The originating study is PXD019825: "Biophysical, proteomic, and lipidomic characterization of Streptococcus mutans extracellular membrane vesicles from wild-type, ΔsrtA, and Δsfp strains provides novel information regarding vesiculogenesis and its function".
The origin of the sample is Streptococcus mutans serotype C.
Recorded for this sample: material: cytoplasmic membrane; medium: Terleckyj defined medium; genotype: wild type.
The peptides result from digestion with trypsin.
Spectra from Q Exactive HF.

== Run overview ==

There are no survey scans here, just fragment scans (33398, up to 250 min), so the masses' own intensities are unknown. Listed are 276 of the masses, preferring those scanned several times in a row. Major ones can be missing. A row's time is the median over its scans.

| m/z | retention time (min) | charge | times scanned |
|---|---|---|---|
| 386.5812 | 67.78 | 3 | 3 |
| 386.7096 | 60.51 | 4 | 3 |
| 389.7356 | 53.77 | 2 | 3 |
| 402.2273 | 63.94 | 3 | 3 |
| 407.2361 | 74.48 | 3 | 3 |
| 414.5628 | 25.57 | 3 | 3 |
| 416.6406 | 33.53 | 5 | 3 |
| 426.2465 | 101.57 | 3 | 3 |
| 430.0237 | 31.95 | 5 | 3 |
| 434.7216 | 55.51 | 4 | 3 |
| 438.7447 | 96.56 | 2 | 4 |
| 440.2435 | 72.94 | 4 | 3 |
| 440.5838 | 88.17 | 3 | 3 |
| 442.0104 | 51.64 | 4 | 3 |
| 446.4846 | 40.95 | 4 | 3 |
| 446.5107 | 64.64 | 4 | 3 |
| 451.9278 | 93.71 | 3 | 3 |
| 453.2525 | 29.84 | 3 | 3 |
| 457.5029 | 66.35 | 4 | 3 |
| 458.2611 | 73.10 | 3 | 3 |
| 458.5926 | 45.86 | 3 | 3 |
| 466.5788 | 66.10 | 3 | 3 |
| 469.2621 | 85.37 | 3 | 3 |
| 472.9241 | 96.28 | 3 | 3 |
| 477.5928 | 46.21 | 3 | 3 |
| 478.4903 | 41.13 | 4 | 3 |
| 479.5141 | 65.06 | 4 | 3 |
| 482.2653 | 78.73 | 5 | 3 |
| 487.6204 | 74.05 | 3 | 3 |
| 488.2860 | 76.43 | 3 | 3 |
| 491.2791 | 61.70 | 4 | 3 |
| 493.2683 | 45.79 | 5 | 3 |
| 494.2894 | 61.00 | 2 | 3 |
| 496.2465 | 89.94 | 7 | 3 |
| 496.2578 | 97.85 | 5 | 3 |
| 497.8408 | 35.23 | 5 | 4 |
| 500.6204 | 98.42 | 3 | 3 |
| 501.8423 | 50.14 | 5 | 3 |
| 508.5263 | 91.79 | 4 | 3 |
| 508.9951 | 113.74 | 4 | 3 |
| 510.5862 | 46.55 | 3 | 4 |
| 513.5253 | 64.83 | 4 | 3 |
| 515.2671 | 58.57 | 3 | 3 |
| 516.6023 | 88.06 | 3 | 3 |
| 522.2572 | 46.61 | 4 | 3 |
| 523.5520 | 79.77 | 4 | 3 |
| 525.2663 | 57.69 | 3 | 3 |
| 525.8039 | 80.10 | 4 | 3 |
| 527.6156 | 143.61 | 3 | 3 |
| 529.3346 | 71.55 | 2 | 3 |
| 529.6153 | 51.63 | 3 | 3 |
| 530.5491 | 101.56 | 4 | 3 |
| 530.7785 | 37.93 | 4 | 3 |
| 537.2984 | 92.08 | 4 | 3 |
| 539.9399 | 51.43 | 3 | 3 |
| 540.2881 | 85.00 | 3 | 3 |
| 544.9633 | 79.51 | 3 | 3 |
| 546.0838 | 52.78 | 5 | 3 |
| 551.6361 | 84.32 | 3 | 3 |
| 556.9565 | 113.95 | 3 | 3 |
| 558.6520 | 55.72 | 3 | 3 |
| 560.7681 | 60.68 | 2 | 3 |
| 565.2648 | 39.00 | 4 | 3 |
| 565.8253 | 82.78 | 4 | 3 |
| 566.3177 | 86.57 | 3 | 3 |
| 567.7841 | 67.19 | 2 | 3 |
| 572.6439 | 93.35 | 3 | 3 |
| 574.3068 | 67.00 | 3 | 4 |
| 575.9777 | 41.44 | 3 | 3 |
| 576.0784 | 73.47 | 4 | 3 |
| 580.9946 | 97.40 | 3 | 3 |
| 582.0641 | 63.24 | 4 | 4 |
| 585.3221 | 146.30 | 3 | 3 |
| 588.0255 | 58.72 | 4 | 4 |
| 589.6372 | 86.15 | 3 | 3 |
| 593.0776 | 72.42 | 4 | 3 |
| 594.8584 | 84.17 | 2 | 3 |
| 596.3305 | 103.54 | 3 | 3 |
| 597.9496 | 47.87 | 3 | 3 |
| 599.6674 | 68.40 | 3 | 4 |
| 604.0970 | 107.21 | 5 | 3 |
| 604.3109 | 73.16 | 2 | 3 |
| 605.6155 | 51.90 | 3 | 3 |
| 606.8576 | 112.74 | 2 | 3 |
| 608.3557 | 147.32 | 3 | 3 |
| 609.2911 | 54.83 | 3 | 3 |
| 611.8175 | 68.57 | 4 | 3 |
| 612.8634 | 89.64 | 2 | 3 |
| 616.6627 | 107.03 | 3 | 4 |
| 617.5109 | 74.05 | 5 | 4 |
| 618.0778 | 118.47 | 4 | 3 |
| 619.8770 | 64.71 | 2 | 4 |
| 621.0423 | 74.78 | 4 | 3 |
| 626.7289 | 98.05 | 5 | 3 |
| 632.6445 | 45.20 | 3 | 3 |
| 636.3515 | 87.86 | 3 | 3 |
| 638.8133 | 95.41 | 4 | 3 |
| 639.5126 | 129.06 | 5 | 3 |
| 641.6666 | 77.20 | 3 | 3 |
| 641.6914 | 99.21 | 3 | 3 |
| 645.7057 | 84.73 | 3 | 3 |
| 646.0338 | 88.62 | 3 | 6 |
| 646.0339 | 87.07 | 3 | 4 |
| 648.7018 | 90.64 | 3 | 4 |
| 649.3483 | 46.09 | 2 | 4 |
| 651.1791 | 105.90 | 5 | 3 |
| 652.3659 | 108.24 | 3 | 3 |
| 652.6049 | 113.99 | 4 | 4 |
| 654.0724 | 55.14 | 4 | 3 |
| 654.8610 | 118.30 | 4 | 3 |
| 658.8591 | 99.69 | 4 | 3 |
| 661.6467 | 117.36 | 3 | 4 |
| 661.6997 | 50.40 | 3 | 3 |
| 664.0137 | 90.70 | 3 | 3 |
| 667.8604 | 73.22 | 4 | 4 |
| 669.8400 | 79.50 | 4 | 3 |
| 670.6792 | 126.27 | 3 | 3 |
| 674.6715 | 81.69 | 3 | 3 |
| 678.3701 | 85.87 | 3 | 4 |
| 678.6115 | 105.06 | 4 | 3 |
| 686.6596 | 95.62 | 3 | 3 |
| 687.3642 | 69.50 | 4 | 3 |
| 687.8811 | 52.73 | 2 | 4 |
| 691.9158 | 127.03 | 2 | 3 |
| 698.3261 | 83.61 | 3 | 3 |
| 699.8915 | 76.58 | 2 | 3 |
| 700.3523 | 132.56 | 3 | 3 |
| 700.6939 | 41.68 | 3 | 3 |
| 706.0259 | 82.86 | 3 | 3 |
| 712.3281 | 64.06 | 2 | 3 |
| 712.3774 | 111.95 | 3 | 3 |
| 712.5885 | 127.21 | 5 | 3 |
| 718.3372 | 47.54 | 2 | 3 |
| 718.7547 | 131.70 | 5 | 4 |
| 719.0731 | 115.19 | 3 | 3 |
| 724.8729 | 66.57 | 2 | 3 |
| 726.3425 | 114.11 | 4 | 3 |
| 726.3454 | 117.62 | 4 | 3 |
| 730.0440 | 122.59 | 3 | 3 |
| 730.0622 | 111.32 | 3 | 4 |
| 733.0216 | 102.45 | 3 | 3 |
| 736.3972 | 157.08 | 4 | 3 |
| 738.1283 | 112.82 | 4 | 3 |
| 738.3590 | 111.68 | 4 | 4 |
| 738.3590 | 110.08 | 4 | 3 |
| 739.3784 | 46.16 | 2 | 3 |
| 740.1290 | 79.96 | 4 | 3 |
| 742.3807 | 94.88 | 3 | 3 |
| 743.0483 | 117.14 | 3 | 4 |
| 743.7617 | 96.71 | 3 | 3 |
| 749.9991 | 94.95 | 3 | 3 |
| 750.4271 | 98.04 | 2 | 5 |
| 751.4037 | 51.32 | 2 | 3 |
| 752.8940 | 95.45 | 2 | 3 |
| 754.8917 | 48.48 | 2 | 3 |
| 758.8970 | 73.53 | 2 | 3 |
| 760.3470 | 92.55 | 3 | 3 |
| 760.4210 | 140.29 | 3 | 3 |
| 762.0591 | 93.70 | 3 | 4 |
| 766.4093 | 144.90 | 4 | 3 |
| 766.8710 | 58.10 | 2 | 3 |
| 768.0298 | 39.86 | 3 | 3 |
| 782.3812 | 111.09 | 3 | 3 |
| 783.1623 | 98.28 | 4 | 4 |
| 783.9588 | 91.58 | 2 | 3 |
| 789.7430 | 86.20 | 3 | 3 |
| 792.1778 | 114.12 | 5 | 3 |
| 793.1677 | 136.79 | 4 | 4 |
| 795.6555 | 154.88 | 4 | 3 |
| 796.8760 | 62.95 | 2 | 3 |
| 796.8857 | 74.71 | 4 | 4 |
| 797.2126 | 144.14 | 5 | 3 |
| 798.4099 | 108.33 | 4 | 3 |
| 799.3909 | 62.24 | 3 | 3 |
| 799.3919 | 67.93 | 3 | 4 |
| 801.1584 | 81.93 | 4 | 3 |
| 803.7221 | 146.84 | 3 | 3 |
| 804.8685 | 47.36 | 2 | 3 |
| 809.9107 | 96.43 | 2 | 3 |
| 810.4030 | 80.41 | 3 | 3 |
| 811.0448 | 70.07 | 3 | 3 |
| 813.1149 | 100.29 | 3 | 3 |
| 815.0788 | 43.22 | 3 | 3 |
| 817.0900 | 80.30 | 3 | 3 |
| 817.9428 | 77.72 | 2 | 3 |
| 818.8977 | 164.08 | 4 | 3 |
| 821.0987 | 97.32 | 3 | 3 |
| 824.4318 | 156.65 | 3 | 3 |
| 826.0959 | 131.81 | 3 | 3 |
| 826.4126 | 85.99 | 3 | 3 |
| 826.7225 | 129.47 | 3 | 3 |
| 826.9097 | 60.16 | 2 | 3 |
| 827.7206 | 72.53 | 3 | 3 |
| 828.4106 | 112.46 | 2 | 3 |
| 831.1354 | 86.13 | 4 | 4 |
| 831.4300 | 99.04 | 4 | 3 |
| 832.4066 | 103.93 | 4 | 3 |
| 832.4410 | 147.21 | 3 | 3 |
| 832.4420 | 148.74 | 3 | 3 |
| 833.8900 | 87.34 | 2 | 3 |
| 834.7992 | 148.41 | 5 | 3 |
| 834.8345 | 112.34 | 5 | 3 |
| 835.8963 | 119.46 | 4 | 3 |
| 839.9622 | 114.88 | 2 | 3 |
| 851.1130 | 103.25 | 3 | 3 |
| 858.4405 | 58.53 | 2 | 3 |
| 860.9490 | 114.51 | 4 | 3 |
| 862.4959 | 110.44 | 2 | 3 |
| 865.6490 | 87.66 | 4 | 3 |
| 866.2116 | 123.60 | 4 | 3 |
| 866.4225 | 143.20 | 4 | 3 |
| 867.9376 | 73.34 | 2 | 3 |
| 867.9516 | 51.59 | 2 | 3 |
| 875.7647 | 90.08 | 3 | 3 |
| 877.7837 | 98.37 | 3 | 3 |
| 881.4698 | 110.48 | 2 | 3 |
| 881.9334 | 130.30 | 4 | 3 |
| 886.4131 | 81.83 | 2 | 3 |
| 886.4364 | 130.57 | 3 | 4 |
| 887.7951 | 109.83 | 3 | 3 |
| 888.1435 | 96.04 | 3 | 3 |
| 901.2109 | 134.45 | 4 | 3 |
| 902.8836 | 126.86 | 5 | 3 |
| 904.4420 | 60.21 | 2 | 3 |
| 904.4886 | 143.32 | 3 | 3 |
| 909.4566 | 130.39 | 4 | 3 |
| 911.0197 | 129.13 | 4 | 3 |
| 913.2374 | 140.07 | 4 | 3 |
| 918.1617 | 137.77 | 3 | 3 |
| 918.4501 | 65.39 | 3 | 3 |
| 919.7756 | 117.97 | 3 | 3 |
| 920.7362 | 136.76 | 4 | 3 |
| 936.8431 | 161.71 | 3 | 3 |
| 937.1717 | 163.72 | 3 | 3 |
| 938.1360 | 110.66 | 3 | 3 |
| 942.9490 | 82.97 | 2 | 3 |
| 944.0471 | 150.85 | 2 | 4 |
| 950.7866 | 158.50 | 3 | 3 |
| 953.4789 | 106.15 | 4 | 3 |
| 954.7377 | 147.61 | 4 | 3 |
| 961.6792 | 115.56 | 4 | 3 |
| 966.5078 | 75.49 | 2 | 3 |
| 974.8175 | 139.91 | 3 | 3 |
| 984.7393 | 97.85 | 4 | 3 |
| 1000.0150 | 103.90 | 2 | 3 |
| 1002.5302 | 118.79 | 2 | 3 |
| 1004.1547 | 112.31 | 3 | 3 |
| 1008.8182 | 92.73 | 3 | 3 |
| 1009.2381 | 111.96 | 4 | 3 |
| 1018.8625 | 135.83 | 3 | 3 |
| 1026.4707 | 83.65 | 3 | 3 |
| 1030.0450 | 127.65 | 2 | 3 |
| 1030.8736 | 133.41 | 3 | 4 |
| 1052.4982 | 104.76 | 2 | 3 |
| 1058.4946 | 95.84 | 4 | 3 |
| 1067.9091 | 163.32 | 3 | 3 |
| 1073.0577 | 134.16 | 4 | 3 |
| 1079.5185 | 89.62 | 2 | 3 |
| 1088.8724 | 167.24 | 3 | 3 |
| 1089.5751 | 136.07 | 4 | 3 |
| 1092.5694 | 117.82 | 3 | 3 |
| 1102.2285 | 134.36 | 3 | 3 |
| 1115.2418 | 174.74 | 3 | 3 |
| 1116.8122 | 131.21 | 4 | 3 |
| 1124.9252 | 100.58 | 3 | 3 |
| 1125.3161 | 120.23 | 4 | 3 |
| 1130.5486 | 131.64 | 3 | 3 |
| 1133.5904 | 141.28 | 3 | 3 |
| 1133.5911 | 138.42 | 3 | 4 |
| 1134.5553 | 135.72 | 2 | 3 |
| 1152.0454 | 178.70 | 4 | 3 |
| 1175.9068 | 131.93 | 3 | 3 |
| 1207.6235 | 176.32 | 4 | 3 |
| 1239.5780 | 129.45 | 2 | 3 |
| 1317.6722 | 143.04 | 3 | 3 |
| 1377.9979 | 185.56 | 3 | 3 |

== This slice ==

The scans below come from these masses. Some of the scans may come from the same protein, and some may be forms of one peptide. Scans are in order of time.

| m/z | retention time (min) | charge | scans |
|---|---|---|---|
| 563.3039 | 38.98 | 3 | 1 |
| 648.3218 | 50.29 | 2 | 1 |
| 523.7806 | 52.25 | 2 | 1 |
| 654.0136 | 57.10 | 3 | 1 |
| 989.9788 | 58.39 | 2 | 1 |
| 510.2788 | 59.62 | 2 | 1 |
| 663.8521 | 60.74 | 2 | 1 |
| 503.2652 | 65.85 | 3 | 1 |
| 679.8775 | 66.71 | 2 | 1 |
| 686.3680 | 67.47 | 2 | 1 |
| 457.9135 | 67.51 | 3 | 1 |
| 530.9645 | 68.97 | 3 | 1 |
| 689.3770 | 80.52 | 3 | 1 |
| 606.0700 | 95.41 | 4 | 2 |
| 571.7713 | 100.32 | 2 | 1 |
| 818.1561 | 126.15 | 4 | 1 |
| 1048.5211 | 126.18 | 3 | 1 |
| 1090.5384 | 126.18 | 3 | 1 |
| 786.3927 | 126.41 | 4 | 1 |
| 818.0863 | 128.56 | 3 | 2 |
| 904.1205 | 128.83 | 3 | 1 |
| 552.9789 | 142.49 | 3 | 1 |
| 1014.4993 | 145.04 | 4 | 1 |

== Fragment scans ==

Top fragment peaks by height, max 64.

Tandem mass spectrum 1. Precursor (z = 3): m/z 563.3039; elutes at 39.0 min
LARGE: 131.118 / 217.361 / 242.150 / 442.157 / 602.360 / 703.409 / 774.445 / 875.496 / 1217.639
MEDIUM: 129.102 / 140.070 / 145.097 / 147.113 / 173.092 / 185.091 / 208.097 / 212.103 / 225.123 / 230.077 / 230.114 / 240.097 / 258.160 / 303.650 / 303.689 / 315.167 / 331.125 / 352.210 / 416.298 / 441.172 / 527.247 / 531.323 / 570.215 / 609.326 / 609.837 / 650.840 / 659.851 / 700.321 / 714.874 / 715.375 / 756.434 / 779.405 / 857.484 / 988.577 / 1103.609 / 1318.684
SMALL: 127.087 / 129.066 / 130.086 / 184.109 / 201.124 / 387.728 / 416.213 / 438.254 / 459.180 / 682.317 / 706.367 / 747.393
Match: IQQTGGDITATADRLK (confidence 99%)
Source protein: UDP-N-acetylglucosamine 1-carboxyvinyltransferase 1 (murA1, Q8DT57)
Fragment assignments: 129.102 is y1-H2O, 130.086 is y1-NH3, 145.097 is internal-TA-CO, 147.113 is y1, 173.092 is internal-TA, 212.103 is internal-QT-H2O, 225.123 is b2-NH3, 230.077 is internal-GGD, 230.114 is internal-QT, 242.150 is b2, 331.125 is internal-TGGD, 352.210 is y6++, 387.728 is y7++, 416.298 is y3, 438.254 is y8++, 531.323 is y4, 602.360 is y5, 609.326 is y12++, 650.840 is y13-H2O++, 659.851 is y13++, 682.317 is b7-H2O, 700.321 is b7, 703.409 is y6, 714.874 is y14-H2O++, 715.375 is y14-NH3++, 756.434 is y7-H2O, 774.445 is y7, 779.405 is y15-NH3++, 857.484 is y8-H2O, 875.496 is y8, 988.577 is y9, 1103.609 is y10, 1217.639 is y12, 1318.684 is y13

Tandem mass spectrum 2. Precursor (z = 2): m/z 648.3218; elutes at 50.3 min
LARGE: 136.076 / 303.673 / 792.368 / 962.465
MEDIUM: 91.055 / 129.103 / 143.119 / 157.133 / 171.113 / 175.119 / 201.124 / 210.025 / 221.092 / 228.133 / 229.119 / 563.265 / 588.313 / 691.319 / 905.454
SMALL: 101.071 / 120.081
Match: LGYGLTQMQER (confidence 99%)
Source protein: histidine kinase (IGS65_008815, A0AAX1K2K1)
Fragment assignments: 101.071 is Q immonium, 136.076 is Y immonium, 143.119 is a2, 171.113 is b2, 175.119 is y1, 221.092 is internal-GY, 563.265 is y4, 691.319 is y5, 792.368 is y6, 905.454 is y7, 962.465 is y8

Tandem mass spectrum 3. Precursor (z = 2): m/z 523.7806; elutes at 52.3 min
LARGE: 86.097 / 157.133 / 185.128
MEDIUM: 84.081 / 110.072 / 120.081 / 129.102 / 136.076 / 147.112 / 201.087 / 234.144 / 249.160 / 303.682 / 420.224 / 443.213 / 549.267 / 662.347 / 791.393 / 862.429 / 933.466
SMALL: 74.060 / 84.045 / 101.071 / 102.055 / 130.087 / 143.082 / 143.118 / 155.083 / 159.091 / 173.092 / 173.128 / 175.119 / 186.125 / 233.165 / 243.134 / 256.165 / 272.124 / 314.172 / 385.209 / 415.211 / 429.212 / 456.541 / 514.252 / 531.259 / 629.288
Match: LAAELEWSK (confidence 99%)
Source protein: Phosphoribosylamine--glycine ligase (purD, Q8DWJ7)
Fragment assignments: 84.045 is E-H2O immonium, 84.081 is K-NH3 immonium, 86.097 is L/I immonium, 102.055 is E immonium, 129.102 is y1-H2O, 130.087 is y1-NH3, 143.082 is internal-AA, 147.112 is y1, 157.133 is a2, 159.091 is W immonium, 173.092 is internal-AE-CO, 185.128 is b2, 201.087 is internal-AE, 234.144 is y2, 243.134 is internal-EL, 256.165 is b3, 272.124 is internal-AAE, 314.172 is internal-AEL, 385.209 is b4, 420.224 is y3, 429.212 is internal-LEW, 443.213 is internal-AELE, 531.259 is y4-H2O, 549.267 is y4, 662.347 is y5, 791.393 is y6, 862.429 is y7, 933.466 is y8

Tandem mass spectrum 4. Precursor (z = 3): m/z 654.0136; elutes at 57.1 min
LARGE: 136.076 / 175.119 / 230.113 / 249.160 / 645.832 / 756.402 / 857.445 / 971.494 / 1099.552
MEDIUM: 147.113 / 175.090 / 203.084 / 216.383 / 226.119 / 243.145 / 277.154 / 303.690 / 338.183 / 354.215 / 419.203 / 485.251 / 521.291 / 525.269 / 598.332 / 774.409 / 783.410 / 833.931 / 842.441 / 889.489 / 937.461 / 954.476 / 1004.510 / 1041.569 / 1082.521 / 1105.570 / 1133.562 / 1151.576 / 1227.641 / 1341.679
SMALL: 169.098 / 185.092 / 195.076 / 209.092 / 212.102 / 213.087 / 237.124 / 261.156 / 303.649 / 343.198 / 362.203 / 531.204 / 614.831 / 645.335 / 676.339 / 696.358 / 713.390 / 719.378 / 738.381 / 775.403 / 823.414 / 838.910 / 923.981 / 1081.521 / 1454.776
Match: IYTQLNKQNTTGLFYR (confidence 99%)
Source protein: Phosphoribosylamine--glycine ligase (purD, Q8DWJ7)
Fragment assignments: 136.076 is Y immonium, 175.119 is y1, 212.102 is internal-TQ-H2O, 230.113 is internal-TQ, 243.145 is internal-NK, 249.160 is a2, 277.154 is b2, 338.183 is y2, 343.198 is internal-TQL, 485.251 is y3, 598.332 is y4, 719.378 is y12-NH3++, 756.402 is y6, 783.410 is y13-NH3++, 833.931 is y14-NH3++, 842.441 is y14++, 857.445 is y7, 923.981 is y15++, 954.476 is y8-NH3, 971.494 is y8, 1082.521 is y9-NH3, 1099.552 is y9, 1227.641 is y10, 1341.679 is y11, 1454.776 is y12

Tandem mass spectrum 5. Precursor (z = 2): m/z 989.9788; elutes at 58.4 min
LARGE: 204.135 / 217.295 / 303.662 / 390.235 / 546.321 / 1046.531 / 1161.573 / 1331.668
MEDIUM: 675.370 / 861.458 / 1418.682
Match: GDSVTTSGLDGQSVEGVSVGK (confidence 90%)
Source protein: Cell shape-determining protein MreC (mreC, A0AAX1K1D3)
Fragment assignments: 204.135 is y2, 390.235 is y4, 546.321 is y6, 675.370 is y7, 861.458 is y9, 1046.531 is y11, 1161.573 is y12, 1331.668 is y14

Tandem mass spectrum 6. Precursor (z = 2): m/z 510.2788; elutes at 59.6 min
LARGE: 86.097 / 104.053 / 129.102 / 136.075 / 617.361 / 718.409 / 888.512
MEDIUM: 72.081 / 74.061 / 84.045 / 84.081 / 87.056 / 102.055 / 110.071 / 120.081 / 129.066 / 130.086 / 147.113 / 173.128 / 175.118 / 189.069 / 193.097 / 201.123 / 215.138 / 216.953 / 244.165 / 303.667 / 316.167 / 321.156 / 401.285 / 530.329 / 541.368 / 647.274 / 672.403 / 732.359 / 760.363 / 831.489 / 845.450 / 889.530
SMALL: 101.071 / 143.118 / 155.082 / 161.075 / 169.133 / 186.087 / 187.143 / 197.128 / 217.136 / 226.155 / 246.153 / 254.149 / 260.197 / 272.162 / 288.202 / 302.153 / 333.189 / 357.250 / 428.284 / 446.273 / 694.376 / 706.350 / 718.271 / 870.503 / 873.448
Match: MGLTSEILR (confidence 90%)
Source protein: UDP-N-acetylglucosamine 1-carboxyvinyltransferase 1 (murA1, Q8DT57)
Fragment assignments: 74.061 is T immonium, 84.045 is E-H2O immonium, 86.097 is L/I immonium, 102.055 is E immonium, 104.053 is M immonium, 161.075 is a2, 175.118 is y1, 187.143 is internal-LT-CO, 189.069 is b2, 197.128 is internal-LT-H2O, 215.138 is internal-LT, 254.149 is internal-GLT-H2O, 272.162 is internal-GLT, 288.202 is y2, 302.153 is b3, 401.285 is y3, 530.329 is y4, 617.361 is y5, 718.409 is y6, 732.359 is b7, 831.489 is y7, 845.450 is b8, 870.503 is y8-H2O, 888.512 is y8
Probable co-eluting peptide: AGGYMIALPK [z=2] - 129.066 is b2, 147.113 is y1, 186.087 is b3, 244.165 is y2, 357.250 is y3, 428.284 is y4, 541.368 is y5

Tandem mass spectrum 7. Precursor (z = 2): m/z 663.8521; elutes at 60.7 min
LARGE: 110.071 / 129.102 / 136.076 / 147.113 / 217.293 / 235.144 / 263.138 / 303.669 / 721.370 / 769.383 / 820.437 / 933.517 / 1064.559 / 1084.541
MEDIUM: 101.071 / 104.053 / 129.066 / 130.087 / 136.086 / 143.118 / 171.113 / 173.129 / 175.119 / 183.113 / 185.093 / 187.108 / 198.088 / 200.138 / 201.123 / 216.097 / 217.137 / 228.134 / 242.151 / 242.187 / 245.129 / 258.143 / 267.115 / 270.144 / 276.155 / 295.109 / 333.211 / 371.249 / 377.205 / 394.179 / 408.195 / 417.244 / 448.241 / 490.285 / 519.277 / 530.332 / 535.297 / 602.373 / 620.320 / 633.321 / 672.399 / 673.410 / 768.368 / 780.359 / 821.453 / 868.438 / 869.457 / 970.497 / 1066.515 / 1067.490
Match: VYMLVTTADSVK (confidence 99%)
Source protein: Phosphoribosylamine--glycine ligase (purD, Q8DWJ7)
Fragment assignments: 104.053 is M immonium, 129.102 is y1-H2O, 130.087 is y1-NH3, 136.076 is Y immonium, 147.113 is y1, 173.129 is internal-VT-CO, 183.113 is internal-VT-H2O, 187.108 is internal-SV, 201.123 is internal-VT, 235.144 is a2, 245.129 is b2-H2O, 263.138 is b2, 267.115 is internal-YM-CO, 295.109 is internal-YM, 333.211 is y3, 394.179 is b3, 408.195 is internal-YML, 448.241 is y4, 519.277 is y5, 620.320 is y6, 721.370 is y7, 820.437 is y8, 933.517 is y9, 1064.559 is y10

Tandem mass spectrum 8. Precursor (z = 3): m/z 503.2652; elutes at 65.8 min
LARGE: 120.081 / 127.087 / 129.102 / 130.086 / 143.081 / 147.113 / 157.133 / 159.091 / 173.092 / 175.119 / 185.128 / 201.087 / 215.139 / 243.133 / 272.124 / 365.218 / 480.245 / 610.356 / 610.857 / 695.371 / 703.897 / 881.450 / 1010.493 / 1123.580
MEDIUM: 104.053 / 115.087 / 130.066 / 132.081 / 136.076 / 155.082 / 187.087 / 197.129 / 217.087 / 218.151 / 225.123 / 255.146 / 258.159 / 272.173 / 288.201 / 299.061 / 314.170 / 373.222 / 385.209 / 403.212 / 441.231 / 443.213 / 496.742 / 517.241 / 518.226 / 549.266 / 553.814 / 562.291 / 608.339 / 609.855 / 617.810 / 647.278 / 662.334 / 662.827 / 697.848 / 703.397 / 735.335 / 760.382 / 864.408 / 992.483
Relative to scan 3, the neutral mass is about 461.23 Da heavier. Recurring here: that scan's b2, b4 and y1. Moved by the same mass: that scan's y2 to 695.371 (y6 here), y3 to 881.450 (y7 here), y4 to 1010.493 (y8 here), y5 to 1123.580 (y9 here).
Match: LAAELEWSKDFAK (confidence 99%)
Source protein: Phosphoribosylamine--glycine ligase (purD, Q8DWJ7)
Fragment assignments: 115.087 is internal-AA-CO, 120.081 is F immonium, 129.102 is y1-H2O, 130.086 is y1-NH3, 143.081 is internal-AA, 147.113 is y1, 157.133 is a2, 159.091 is W immonium, 173.092 is internal-AE-CO, 185.128 is b2, 201.087 is internal-AE, 215.139 is internal-EL-CO, 218.151 is y2, 225.123 is internal-EL-H2O, 243.133 is internal-EL, 272.124 is internal-AAE, 314.170 is internal-AEL, 365.218 is y3, 385.209 is b4, 441.231 is y7++, 443.213 is internal-AELE, 480.245 is y4, 496.742 is y8-H2O++, 517.241 is internal-WSKD, 562.291 is y9++, 608.339 is y5, 617.810 is y10-H2O++, 662.334 is y11++, 695.371 is y6, 697.848 is y12++, 881.450 is y7, 992.483 is y8-H2O, 1010.493 is y8, 1123.580 is y9

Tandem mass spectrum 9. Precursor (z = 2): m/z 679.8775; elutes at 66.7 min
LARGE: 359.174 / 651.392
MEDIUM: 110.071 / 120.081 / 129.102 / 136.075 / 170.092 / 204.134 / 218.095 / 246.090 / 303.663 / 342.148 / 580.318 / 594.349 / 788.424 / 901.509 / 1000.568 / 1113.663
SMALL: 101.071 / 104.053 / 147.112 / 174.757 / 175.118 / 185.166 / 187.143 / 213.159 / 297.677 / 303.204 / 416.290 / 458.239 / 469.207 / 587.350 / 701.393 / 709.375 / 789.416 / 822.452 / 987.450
Match: NMLVLSNGNLVGK (confidence 99%)
Source protein: Cell shape-determining protein MreC (mreC, A0AAX1K1D3)
Fragment assignments: 104.053 is M immonium, 129.102 is y1-H2O, 147.112 is y1, 204.134 is y2, 218.095 is a2, 246.090 is b2, 303.204 is y3, 342.148 is b3-NH3, 359.174 is b3, 416.290 is y4, 458.239 is b4, 587.350 is y6, 701.393 is y7, 788.424 is y8, 901.509 is y9, 1000.568 is y10, 1113.663 is y11

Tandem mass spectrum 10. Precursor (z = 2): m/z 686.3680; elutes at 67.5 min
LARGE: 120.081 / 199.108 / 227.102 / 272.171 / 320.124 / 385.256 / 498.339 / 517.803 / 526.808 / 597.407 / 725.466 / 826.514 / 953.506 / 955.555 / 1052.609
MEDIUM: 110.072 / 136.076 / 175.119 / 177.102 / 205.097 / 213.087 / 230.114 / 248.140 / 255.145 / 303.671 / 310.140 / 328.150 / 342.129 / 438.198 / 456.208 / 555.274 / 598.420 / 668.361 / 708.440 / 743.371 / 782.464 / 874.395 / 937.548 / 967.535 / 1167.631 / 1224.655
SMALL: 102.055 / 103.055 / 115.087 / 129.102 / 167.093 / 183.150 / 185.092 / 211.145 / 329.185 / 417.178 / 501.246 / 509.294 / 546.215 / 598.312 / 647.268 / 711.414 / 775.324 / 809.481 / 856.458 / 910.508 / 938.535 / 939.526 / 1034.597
Match: FGDPETQVILPR (confidence 99%)
Source protein: Phosphoribosylamine--glycine ligase (purD, Q8DWJ7)
Fragment assignments: 102.055 is E immonium, 120.081 is F immonium, 175.119 is y1, 177.102 is a2, 183.150 is internal-LP-CO, 185.092 is internal-DP-CO, 199.108 is internal-PE-CO, 205.097 is b2, 211.145 is internal-LP, 213.087 is internal-DP, 227.102 is internal-PE, 230.114 is internal-TQ, 255.145 is y2-NH3, 272.171 is y2, 310.140 is internal-PET-H2O, 320.124 is b3, 328.150 is internal-PET, 329.185 is internal-TQV, 342.129 is internal-DPE, 385.256 is y3, 417.178 is b4, 456.208 is internal-PETQ, 498.339 is y4, 517.803 is y9-H2O++, 526.808 is y9++, 546.215 is b5, 555.274 is internal-PETQV, 597.407 is y5, 647.268 is b6, 668.361 is internal-PETQVI, 708.440 is y6-NH3, 725.466 is y6, 775.324 is b7, 809.481 is y7-NH3, 826.514 is y7, 874.395 is b8, 937.548 is y8-H2O, 938.535 is y8-NH3, 955.555 is y8, 1034.597 is y9-H2O, 1052.609 is y9, 1167.631 is y10, 1224.655 is y11
Probable co-eluting peptide: RLDVNIAQGHPIIEYYR [z=3] - 501.246 is y3, 711.414 is b6, 743.371 is y5, 856.458 is y6, 910.508 is b8, 953.506 is y7, 967.535 is b9

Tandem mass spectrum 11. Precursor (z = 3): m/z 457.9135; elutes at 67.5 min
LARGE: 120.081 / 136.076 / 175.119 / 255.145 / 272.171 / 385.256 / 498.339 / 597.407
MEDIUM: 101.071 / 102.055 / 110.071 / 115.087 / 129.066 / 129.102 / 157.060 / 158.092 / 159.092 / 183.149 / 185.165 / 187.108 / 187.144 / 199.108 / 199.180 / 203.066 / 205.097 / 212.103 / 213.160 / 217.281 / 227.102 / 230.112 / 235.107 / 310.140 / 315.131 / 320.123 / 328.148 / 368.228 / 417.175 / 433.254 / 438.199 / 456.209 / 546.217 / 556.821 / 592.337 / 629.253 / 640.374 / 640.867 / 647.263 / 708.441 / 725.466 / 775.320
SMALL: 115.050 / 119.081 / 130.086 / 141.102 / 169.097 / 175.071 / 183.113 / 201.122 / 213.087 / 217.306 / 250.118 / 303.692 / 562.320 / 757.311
The same neutral mass as scan 10, in a different charge state and at about the same time. Shared peaks include that scan's b6, b7, y1, y2, y3, y4, y5 and y6.
Match: FGDPETQVILPR (confidence 99%)
Source protein: Phosphoribosylamine--glycine ligase (purD, Q8DWJ7)
Fragment assignments: 101.071 is Q immonium, 102.055 is E immonium, 120.081 is F immonium, 158.092 is y1-NH3, 175.119 is y1, 185.165 is internal-VI-CO, 199.108 is internal-PE-CO, 205.097 is b2, 212.103 is internal-TQ-H2O, 213.087 is internal-DP, 213.160 is internal-VI, 227.102 is internal-PE, 230.112 is internal-TQ, 255.145 is y2-NH3, 272.171 is y2, 310.140 is internal-PET-H2O, 320.123 is b3, 328.148 is internal-PET, 368.228 is y3-NH3, 385.256 is y3, 417.175 is b4, 456.209 is internal-PETQ, 498.339 is y4, 546.217 is b5, 597.407 is y5, 629.253 is b6-H2O, 647.263 is b6, 708.441 is y6-NH3, 725.466 is y6, 757.311 is b7-H2O, 775.320 is b7

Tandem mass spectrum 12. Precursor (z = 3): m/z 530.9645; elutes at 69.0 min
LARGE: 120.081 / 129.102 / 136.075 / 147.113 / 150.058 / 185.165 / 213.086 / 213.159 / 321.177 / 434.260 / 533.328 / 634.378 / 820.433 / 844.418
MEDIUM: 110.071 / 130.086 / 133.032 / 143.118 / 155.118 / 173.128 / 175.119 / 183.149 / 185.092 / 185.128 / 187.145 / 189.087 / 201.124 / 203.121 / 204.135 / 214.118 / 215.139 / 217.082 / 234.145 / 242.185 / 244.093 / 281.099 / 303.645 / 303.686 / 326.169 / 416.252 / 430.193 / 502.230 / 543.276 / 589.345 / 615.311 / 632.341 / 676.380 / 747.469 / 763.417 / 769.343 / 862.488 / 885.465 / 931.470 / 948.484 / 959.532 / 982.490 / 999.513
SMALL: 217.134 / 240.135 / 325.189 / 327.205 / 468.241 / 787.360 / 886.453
Match: IKENFPDLTVLSSK (confidence 99%)
Source protein: Cell shape-determining protein MreC (mreC, A0AAX1K1D3)
Fragment assignments: 120.081 is F immonium, 129.102 is y1-H2O, 130.086 is y1-NH3, 147.113 is y1, 234.145 is y2, 242.185 is b2, 321.177 is y3, 326.169 is internal-PDL, 416.252 is y4-H2O, 434.260 is y4, 468.241 is b4-NH3, 533.328 is y5, 615.311 is b5-NH3, 632.341 is b5, 634.378 is y6, 747.469 is y7, 844.418 is b7, 862.488 is y8, 959.532 is y9

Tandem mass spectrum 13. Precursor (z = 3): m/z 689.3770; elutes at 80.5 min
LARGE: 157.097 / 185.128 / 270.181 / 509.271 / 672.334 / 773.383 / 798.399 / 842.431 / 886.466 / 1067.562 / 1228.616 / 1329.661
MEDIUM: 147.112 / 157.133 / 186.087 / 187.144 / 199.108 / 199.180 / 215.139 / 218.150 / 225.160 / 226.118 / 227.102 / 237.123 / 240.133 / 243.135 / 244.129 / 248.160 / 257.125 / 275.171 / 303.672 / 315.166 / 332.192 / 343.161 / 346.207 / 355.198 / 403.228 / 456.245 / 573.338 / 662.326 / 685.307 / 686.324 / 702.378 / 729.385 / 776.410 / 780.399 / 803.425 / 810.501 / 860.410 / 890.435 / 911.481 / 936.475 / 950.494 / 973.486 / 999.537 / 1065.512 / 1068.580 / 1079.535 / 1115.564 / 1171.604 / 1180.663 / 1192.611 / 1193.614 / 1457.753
Match: GVLLPEKTGGDIITYYAGAK (confidence 99%)
Source protein: Phosphoribosylamine--glycine ligase (purD, Q8DWJ7)
Fragment assignments: 147.112 is y1, 157.097 is b2, 187.144 is internal-IT-CO, 199.108 is internal-PE-CO, 215.139 is internal-IT, 218.150 is y2, 227.102 is internal-PE, 270.181 is b3, 275.171 is y3, 343.161 is internal-GGDI, 346.207 is y4, 355.198 is internal-PEK, 456.245 is internal-PEKT, 509.271 is y5, 672.334 is y6, 729.385 is y14++, 773.383 is y7, 842.431 is y16++, 886.466 is y8, 1067.562 is b11, 1171.604 is y11, 1180.663 is b12, 1228.616 is y12, 1329.661 is y13, 1457.753 is y14
Probable co-eluting peptide: IALEFDNLNVTK [z=2] - 185.128 is b2, 248.160 is y2, 803.425 is y7, 950.494 is y8, 1079.535 is y9, 1192.611 is y10

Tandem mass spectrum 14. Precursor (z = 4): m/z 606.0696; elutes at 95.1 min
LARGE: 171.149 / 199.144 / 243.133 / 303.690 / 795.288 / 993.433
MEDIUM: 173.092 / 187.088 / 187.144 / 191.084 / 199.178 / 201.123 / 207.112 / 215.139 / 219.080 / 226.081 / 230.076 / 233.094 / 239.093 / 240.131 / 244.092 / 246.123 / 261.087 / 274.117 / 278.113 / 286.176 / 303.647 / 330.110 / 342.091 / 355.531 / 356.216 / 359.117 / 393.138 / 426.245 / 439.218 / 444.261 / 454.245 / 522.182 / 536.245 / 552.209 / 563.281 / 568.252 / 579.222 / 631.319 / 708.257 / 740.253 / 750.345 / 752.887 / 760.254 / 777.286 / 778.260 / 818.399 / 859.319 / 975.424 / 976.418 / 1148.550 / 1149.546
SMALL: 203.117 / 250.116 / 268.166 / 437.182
Match: TAYNIELIELLSDKHLEYEK (confidence 90%)
Source protein: DNA-directed RNA polymerase subunit epsilon (rpoY, A0AAX1K0I5)
Fragment assignments: 173.092 is b2, 439.218 is y3, 563.281 is b5, 568.252 is y4, 631.319 is y10++, 818.399 is y6, 1148.550 is y9, 1149.546 is y9 M+1

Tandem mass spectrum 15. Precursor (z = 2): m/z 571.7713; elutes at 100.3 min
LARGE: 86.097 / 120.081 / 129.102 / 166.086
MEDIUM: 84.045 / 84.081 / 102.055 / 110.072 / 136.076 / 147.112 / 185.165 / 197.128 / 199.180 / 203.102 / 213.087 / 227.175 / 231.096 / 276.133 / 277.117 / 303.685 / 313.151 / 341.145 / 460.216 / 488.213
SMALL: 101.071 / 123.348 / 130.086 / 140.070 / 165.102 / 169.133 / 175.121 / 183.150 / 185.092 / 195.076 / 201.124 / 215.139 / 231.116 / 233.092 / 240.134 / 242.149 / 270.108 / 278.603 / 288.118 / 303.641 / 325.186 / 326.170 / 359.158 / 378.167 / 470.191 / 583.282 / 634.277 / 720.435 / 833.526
Match: ETGAFQLTEF (confidence 99%)
Source protein: DNA-directed RNA polymerase subunit epsilon (rpoY, A0AAX1K0I5)
Fragment assignments: 84.045 is E-H2O immonium, 86.097 is L/I immonium, 101.071 is Q immonium, 102.055 is a1, 120.081 is F immonium, 166.086 is y1, 197.128 is internal-LT-H2O, 203.102 is a2, 213.087 is b2-H2O, 215.139 is internal-LT, 231.096 is b2, 242.149 is internal-QL, 270.108 is b3-H2O, 276.133 is internal-FQ, 277.117 is y2-H2O, 288.118 is b3, 341.145 is b4-H2O, 359.158 is b4, 378.167 is y3-H2O, 488.213 is b5-H2O, 634.277 is b6

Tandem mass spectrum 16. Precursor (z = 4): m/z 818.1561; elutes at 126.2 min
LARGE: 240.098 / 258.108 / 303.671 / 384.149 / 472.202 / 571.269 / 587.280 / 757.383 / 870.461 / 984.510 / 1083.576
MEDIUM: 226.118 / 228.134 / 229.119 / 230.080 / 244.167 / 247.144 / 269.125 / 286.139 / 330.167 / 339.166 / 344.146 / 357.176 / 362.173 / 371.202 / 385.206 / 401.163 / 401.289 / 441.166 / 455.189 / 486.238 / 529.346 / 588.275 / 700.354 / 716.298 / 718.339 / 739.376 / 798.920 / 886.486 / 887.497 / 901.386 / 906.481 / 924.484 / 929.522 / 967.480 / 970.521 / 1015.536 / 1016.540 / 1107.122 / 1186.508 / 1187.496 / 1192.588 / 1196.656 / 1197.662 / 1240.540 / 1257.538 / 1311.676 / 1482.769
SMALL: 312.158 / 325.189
Match: DVEQVFVAPGNDGMTLDGLDLVNIGISEHSK (confidence 90%)
Source protein: Phosphoribosylamine--glycine ligase (purD, Q8DWJ7)
Fragment assignments: 226.118 is internal-APG, 228.134 is internal-QV, 229.119 is internal-VE, 240.098 is internal-EQ-H2O, 247.144 is internal-VF, 258.108 is internal-EQ, 269.125 is internal-PGN, 286.139 is internal-LDG, 330.167 is internal-TLD, 339.166 is internal-VEQ-H2O, 344.146 is b3, 357.176 is internal-VEQ, 371.202 is y3, 384.149 is internal-PGND, 401.163 is internal-DGLD, 472.202 is b4, 571.269 is b5, 587.280 is y5, 700.354 is y6, 718.339 is b6, 739.376 is y7-H2O, 757.383 is y7, 798.920 is y15++, 870.461 is y8, 967.480 is b9-H2O, 984.510 is y9, 1083.576 is y10, 1196.656 is y11, 1311.676 is y12

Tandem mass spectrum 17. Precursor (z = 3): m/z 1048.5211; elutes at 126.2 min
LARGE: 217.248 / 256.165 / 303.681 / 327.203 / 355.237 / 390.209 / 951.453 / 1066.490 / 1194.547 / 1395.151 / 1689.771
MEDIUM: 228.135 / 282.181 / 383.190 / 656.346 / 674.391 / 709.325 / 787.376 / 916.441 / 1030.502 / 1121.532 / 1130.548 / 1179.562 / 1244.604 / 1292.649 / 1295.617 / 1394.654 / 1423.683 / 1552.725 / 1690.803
Match: GVVVAETVEQAVEAAHEMLLDNKFGDSGAR selected as M+1 (confidence 90%)
Source protein: Phosphoribosylamine--glycine ligase (purD, Q8DWJ7)
Fragment assignments: 256.165 is b3, 355.237 is b4, 390.209 is y4, 656.346 is b7, 709.325 is y7, 787.376 is b16-NH3++, 916.441 is y17++, 951.453 is y9, 1030.502 is y19++, 1066.490 is y10, 1121.532 is y21-NH3++, 1179.562 is y11, 1194.547 is y22++, 1292.649 is y12, 1394.654 is y26++, 1395.151 is y26++ M+1, 1423.683 is y13, 1552.725 is y14, 1689.771 is y15

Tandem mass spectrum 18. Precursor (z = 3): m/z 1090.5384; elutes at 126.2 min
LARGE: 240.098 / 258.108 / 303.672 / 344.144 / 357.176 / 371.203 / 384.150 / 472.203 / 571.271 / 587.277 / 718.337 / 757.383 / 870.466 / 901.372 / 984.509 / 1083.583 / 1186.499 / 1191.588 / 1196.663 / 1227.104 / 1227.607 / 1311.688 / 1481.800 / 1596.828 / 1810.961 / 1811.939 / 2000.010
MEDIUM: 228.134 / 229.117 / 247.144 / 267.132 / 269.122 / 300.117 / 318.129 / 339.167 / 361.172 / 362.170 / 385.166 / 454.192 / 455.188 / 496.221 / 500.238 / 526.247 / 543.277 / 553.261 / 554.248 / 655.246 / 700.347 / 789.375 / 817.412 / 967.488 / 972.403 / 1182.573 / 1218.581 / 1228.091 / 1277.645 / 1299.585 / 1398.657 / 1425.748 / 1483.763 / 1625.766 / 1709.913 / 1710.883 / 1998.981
Same neutral mass as scan 16, at another charge and at about the same time. Shared peaks include scan 16's y3, y5, y7, y8, y9, y10, y11 and y12.
Match: DVEQVFVAPGNDGMTLDGLDLVNIGISEHSK (confidence 99%)
Source protein: Phosphoribosylamine--glycine ligase (purD, Q8DWJ7)
Fragment assignments: 228.134 is internal-QV, 229.117 is internal-VE, 240.098 is internal-EQ-H2O, 247.144 is internal-VF, 258.108 is internal-EQ, 269.122 is internal-PGN, 339.167 is internal-VEQ-H2O, 344.144 is b3, 357.176 is internal-VEQ, 371.203 is y3, 384.150 is internal-PGND, 454.192 is b4-H2O, 472.203 is b4, 500.238 is y4, 543.277 is a5, 553.261 is b5-H2O, 554.248 is b5-NH3, 571.271 is b5, 587.277 is y5, 718.337 is b6, 757.383 is y7, 817.412 is b7, 870.466 is y8, 967.488 is b9-H2O, 984.509 is y9, 1083.583 is y10, 1182.573 is y23-H2O++, 1191.588 is y23++, 1196.663 is y11, 1218.581 is y24-NH3++, 1227.104 is y24++, 1227.607 is y24++ M+1, 1311.688 is y12, 1481.800 is y14, 1596.828 is y15, 1709.913 is y16, 1810.961 is y17, 1998.981 is y19

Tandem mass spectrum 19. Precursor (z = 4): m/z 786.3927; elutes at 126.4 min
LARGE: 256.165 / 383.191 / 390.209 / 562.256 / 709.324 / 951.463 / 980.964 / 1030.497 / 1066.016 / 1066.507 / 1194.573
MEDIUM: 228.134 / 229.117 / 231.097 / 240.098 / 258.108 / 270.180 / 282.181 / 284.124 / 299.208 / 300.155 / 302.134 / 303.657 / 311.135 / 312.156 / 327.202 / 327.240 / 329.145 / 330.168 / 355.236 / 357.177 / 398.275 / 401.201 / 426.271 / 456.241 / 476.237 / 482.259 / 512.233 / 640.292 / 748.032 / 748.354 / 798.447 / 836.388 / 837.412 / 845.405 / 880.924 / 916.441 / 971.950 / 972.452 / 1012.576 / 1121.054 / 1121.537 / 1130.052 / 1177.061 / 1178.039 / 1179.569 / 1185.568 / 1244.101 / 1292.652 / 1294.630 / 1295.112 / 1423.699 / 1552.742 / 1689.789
Match: GVVVAETVEQAVEAAHEMLLDNKFGDSGAR (confidence 99%)
Source protein: Phosphoribosylamine--glycine ligase (purD, Q8DWJ7)
Fragment assignments: 229.117 is internal-VE, 231.097 is internal-ET, 240.098 is internal-EQ-H2O, 256.165 is b3, 258.108 is internal-EQ, 270.180 is internal-VVA, 284.124 is internal-AET-H2O, 300.155 is internal-VAE, 302.134 is internal-AET, 311.135 is internal-EQA-H2O, 312.156 is internal-ETV-H2O, 327.240 is a4, 329.145 is internal-EQA, 330.168 is internal-ETV, 355.236 is b4, 357.177 is internal-VEQ, 390.209 is y4, 398.275 is a5, 401.201 is internal-VAET, 426.271 is b5, 476.237 is y9++, 562.256 is y6, 709.324 is y7, 837.412 is y8, 845.405 is y15++, 880.924 is y16++, 916.441 is y17++, 951.463 is y9, 971.950 is y18-H2O++, 972.452 is y18-NH3++, 980.964 is y18++, 1030.497 is y19++, 1066.016 is y20++, 1121.537 is y21-NH3++, 1130.052 is y21++, 1179.569 is y11, 1185.568 is y22-H2O++, 1194.573 is y22++, 1244.101 is y23++, 1292.652 is y12, 1294.630 is y24++, 1423.699 is y13, 1552.742 is y14, 1689.789 is y15

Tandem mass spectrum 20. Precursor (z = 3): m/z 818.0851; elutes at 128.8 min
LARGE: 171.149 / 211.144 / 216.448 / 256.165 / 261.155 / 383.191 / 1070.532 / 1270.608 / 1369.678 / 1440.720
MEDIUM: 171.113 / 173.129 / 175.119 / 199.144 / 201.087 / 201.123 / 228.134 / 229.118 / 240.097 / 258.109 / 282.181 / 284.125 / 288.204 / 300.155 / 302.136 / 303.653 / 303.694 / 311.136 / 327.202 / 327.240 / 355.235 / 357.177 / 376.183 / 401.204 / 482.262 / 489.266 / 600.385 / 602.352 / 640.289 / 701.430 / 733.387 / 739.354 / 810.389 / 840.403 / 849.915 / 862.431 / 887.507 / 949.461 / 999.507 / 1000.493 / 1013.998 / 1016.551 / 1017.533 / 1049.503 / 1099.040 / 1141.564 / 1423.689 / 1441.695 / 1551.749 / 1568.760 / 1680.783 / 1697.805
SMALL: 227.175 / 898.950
Relative to scan 19, the neutral mass is about 690.31 Da lighter. Shared peaks include that scan's b3 and b4. Moved by the same mass: that scan's y9 to 261.155 (y2 here), y11 to 489.266 (y4 here), y12 to 602.352 (y5 here), y13 to 733.387 (y6 here), y14 to 862.431 (y7 here).
Match: GVVVAETVEQAVEAAHEMLLDNK (confidence 99%)
Source protein: Phosphoribosylamine--glycine ligase (purD, Q8DWJ7)
Fragment assignments: 171.113 is internal-VA, 171.149 is internal-VV-CO, 173.129 is internal-TV-CO, 199.144 is internal-VV, 201.087 is internal-AE, 201.123 is internal-TV, 227.175 is internal-LL, 229.118 is internal-VE, 240.097 is internal-EQ-H2O, 256.165 is b3, 258.109 is internal-EQ, 261.155 is y2, 284.125 is internal-AET-H2O, 300.155 is internal-VAE, 302.136 is internal-AET, 327.240 is a4, 355.235 is b4, 357.177 is internal-VEQ, 376.183 is y3, 401.204 is internal-VAET, 489.266 is y4, 602.352 is y5, 733.387 is y6, 840.403 is y15-H2O++, 862.431 is y7, 898.950 is y16++, 949.461 is y17++, 999.507 is y8, 1013.998 is y18++, 1049.503 is y19++, 1070.532 is y9, 1099.040 is y20++, 1141.564 is y10, 1270.608 is y11, 1369.678 is y12, 1423.689 is y13-NH3, 1440.720 is y13, 1551.749 is y14-NH3, 1568.760 is y14, 1680.783 is y15-NH3, 1697.805 is y15

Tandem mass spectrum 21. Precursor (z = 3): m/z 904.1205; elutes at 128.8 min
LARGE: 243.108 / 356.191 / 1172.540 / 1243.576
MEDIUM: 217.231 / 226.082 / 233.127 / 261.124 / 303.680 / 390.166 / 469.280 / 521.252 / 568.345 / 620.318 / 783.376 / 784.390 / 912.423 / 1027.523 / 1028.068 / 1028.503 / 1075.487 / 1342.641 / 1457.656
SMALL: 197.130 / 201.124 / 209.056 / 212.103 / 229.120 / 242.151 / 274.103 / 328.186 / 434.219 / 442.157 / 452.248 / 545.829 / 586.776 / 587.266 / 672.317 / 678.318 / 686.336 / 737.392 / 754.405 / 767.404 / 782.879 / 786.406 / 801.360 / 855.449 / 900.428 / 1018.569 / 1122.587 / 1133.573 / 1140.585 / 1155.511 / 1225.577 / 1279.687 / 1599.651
Match: NQILVDATGDILDVAPYEYVSQMR (confidence 99%)
Source protein: UDP-N-acetylglucosamine 1-carboxyvinyltransferase 1 (murA1, Q8DT57)
Fragment assignments: 201.124 is internal-DI-CO, 226.082 is b2-NH3, 229.120 is internal-DI, 242.151 is internal-QI, 243.108 is b2, 261.124 is y4++, 274.103 is internal-TGD, 328.186 is internal-LVD, 356.191 is b3, 390.166 is internal-PYE, 434.219 is y3, 452.248 is b4-NH3, 469.280 is b4, 521.252 is y4, 568.345 is b5, 586.776 is y9++, 620.318 is y5, 737.392 is b7-NH3, 754.405 is b7, 783.376 is y6, 855.449 is b8, 912.423 is y7, 1027.523 is b10, 1075.487 is y8, 1122.587 is b11-H2O, 1140.585 is b11, 1155.511 is y9-NH3, 1172.540 is y9, 1225.577 is y10-H2O, 1243.576 is y10, 1342.641 is y11, 1457.656 is y12

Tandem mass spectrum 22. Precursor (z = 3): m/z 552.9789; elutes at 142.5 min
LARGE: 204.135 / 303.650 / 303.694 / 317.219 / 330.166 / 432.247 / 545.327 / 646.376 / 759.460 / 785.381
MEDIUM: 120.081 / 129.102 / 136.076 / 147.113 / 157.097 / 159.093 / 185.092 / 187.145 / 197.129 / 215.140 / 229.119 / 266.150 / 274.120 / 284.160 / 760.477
Match: SPVSWLDILTIDLGK (confidence 99%)
Source protein: Cell shape-determining protein MreC (mreC, A0AAX1K1D3)
Fragment assignments: 129.102 is y1-H2O, 147.113 is y1, 157.097 is a2, 159.093 is W immonium, 185.092 is b2, 187.145 is internal-LT-CO, 197.129 is internal-PV, 204.135 is y2, 215.140 is internal-LT, 229.119 is internal-LD, 266.150 is b3-H2O, 274.120 is internal-SW, 284.160 is b3, 317.219 is y3, 330.166 is internal-TID, 432.247 is y4, 545.327 is y5, 646.376 is y6, 759.460 is y7, 785.381 is b7

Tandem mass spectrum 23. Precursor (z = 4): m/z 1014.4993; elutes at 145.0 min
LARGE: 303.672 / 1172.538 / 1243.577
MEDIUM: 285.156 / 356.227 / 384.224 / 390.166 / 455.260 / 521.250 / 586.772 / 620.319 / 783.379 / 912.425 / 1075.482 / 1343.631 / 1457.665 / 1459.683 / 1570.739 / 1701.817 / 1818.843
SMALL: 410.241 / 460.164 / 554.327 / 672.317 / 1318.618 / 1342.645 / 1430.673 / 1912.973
Compared with scan 21, the neutral mass is about 1344.63 Da heavier. Shared peaks include that scan's y6, y7, y8, y9, y9++, y10, y11 and y12. Shifted by that mass: that scan's b5 to 1912.973 (b17 here).
Match: GLNVAVDFDEERNQILVDATGDILDVAPYEYVSQMR (confidence 90%)
Source protein: UDP-N-acetylglucosamine 1-carboxyvinyltransferase 1 (murA1, Q8DT57)
Fragment assignments: 285.156 is b3, 356.227 is a4, 384.224 is b4, 390.166 is internal-PYE, 455.260 is b5, 521.250 is y4, 554.327 is b6, 586.772 is y9++, 620.319 is y5, 783.379 is y6, 912.425 is y7, 1075.482 is y8, 1172.538 is y9, 1243.577 is y10, 1342.645 is y11, 1457.665 is y12, 1459.683 is b13, 1570.739 is y13, 1912.973 is b17

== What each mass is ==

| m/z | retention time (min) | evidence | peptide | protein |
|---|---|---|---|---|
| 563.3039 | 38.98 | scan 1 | IQQTGGDITATADRLK | murA1 |
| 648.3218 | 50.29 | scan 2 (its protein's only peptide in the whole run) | LGYGLTQMQER | histidine kinase (A0AAX1K2K1) (rests on one peptide) |
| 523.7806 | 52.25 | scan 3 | LAAELEWSK | purD |
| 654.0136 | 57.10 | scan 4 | IYTQLNKQNTTGLFYR | purD |
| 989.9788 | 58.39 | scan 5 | GDSVTTSGLDGQSVEGVSVGK | mreC |
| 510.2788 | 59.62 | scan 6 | MGLTSEILR | murA1 |
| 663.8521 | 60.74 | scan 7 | VYMLVTTADSVK | purD |
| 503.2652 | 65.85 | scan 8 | LAAELEWSKDFAK | purD |
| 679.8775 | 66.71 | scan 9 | NMLVLSNGNLVGK | mreC |
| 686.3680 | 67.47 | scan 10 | FGDPETQVILPR | purD |
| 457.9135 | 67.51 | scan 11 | FGDPETQVILPR | purD |
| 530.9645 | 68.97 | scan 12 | IKENFPDLTVLSSK | mreC |
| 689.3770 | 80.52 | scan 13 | GVLLPEKTGGDIITYYAGAK | purD |
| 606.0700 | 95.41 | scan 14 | TAYNIELIELLSDKHLEYEK | rpoY |
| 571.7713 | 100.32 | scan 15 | ETGAFQLTEF | rpoY |
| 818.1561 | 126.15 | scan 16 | DVEQVFVAPGNDGMTLDGLDLVNIGISEHSK | purD |
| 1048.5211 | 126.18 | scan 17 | GVVVAETVEQAVEAAHEMLLDNKFGDSGAR selected as M+1 | purD |
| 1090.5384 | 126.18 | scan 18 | DVEQVFVAPGNDGMTLDGLDLVNIGISEHSK | purD |
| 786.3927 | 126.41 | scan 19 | GVVVAETVEQAVEAAHEMLLDNKFGDSGAR | purD |
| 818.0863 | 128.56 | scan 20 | GVVVAETVEQAVEAAHEMLLDNK | purD |
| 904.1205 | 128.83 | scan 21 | NQILVDATGDILDVAPYEYVSQMR | murA1 |
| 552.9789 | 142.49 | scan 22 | SPVSWLDILTIDLGK | mreC |
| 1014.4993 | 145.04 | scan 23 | GLNVAVDFDEERNQILVDATGDILDVAPYEYVSQMR | murA1 |

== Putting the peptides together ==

- Scans 1, 6, 21 and 23: 4 peptides of UDP-N-acetylglucosamine 1-carboxyvinyltransferase 1 (murA1, Q8DT57). These scans cover residues 61-96, 141-156 and 345-353 of its 423 residues.
- Scans 3, 4, 7, 8, 10, 11, 13, 16, 17, 18, 19 and 20: 9 peptides of Phosphoribosylamine--glycine ligase (purD, Q8DWJ7). These scans cover residues 24-54, 96-108, 153-182, 289-300, 345-364, 379-390 and 396-411 of its 419 residues.
- Scans 5, 9, 12 and 22: 4 peptides of Cell shape-determining protein MreC (mreC, A0AAX1K1D3). These scans cover residues 105-118, 123-137, 144-156 and 218-238 of its 272 residues.
- Scans 14 and 15: 2 peptides of DNA-directed RNA polymerase subunit epsilon (rpoY, A0AAX1K0I5). These scans cover residues 47-76 of its 76 residues.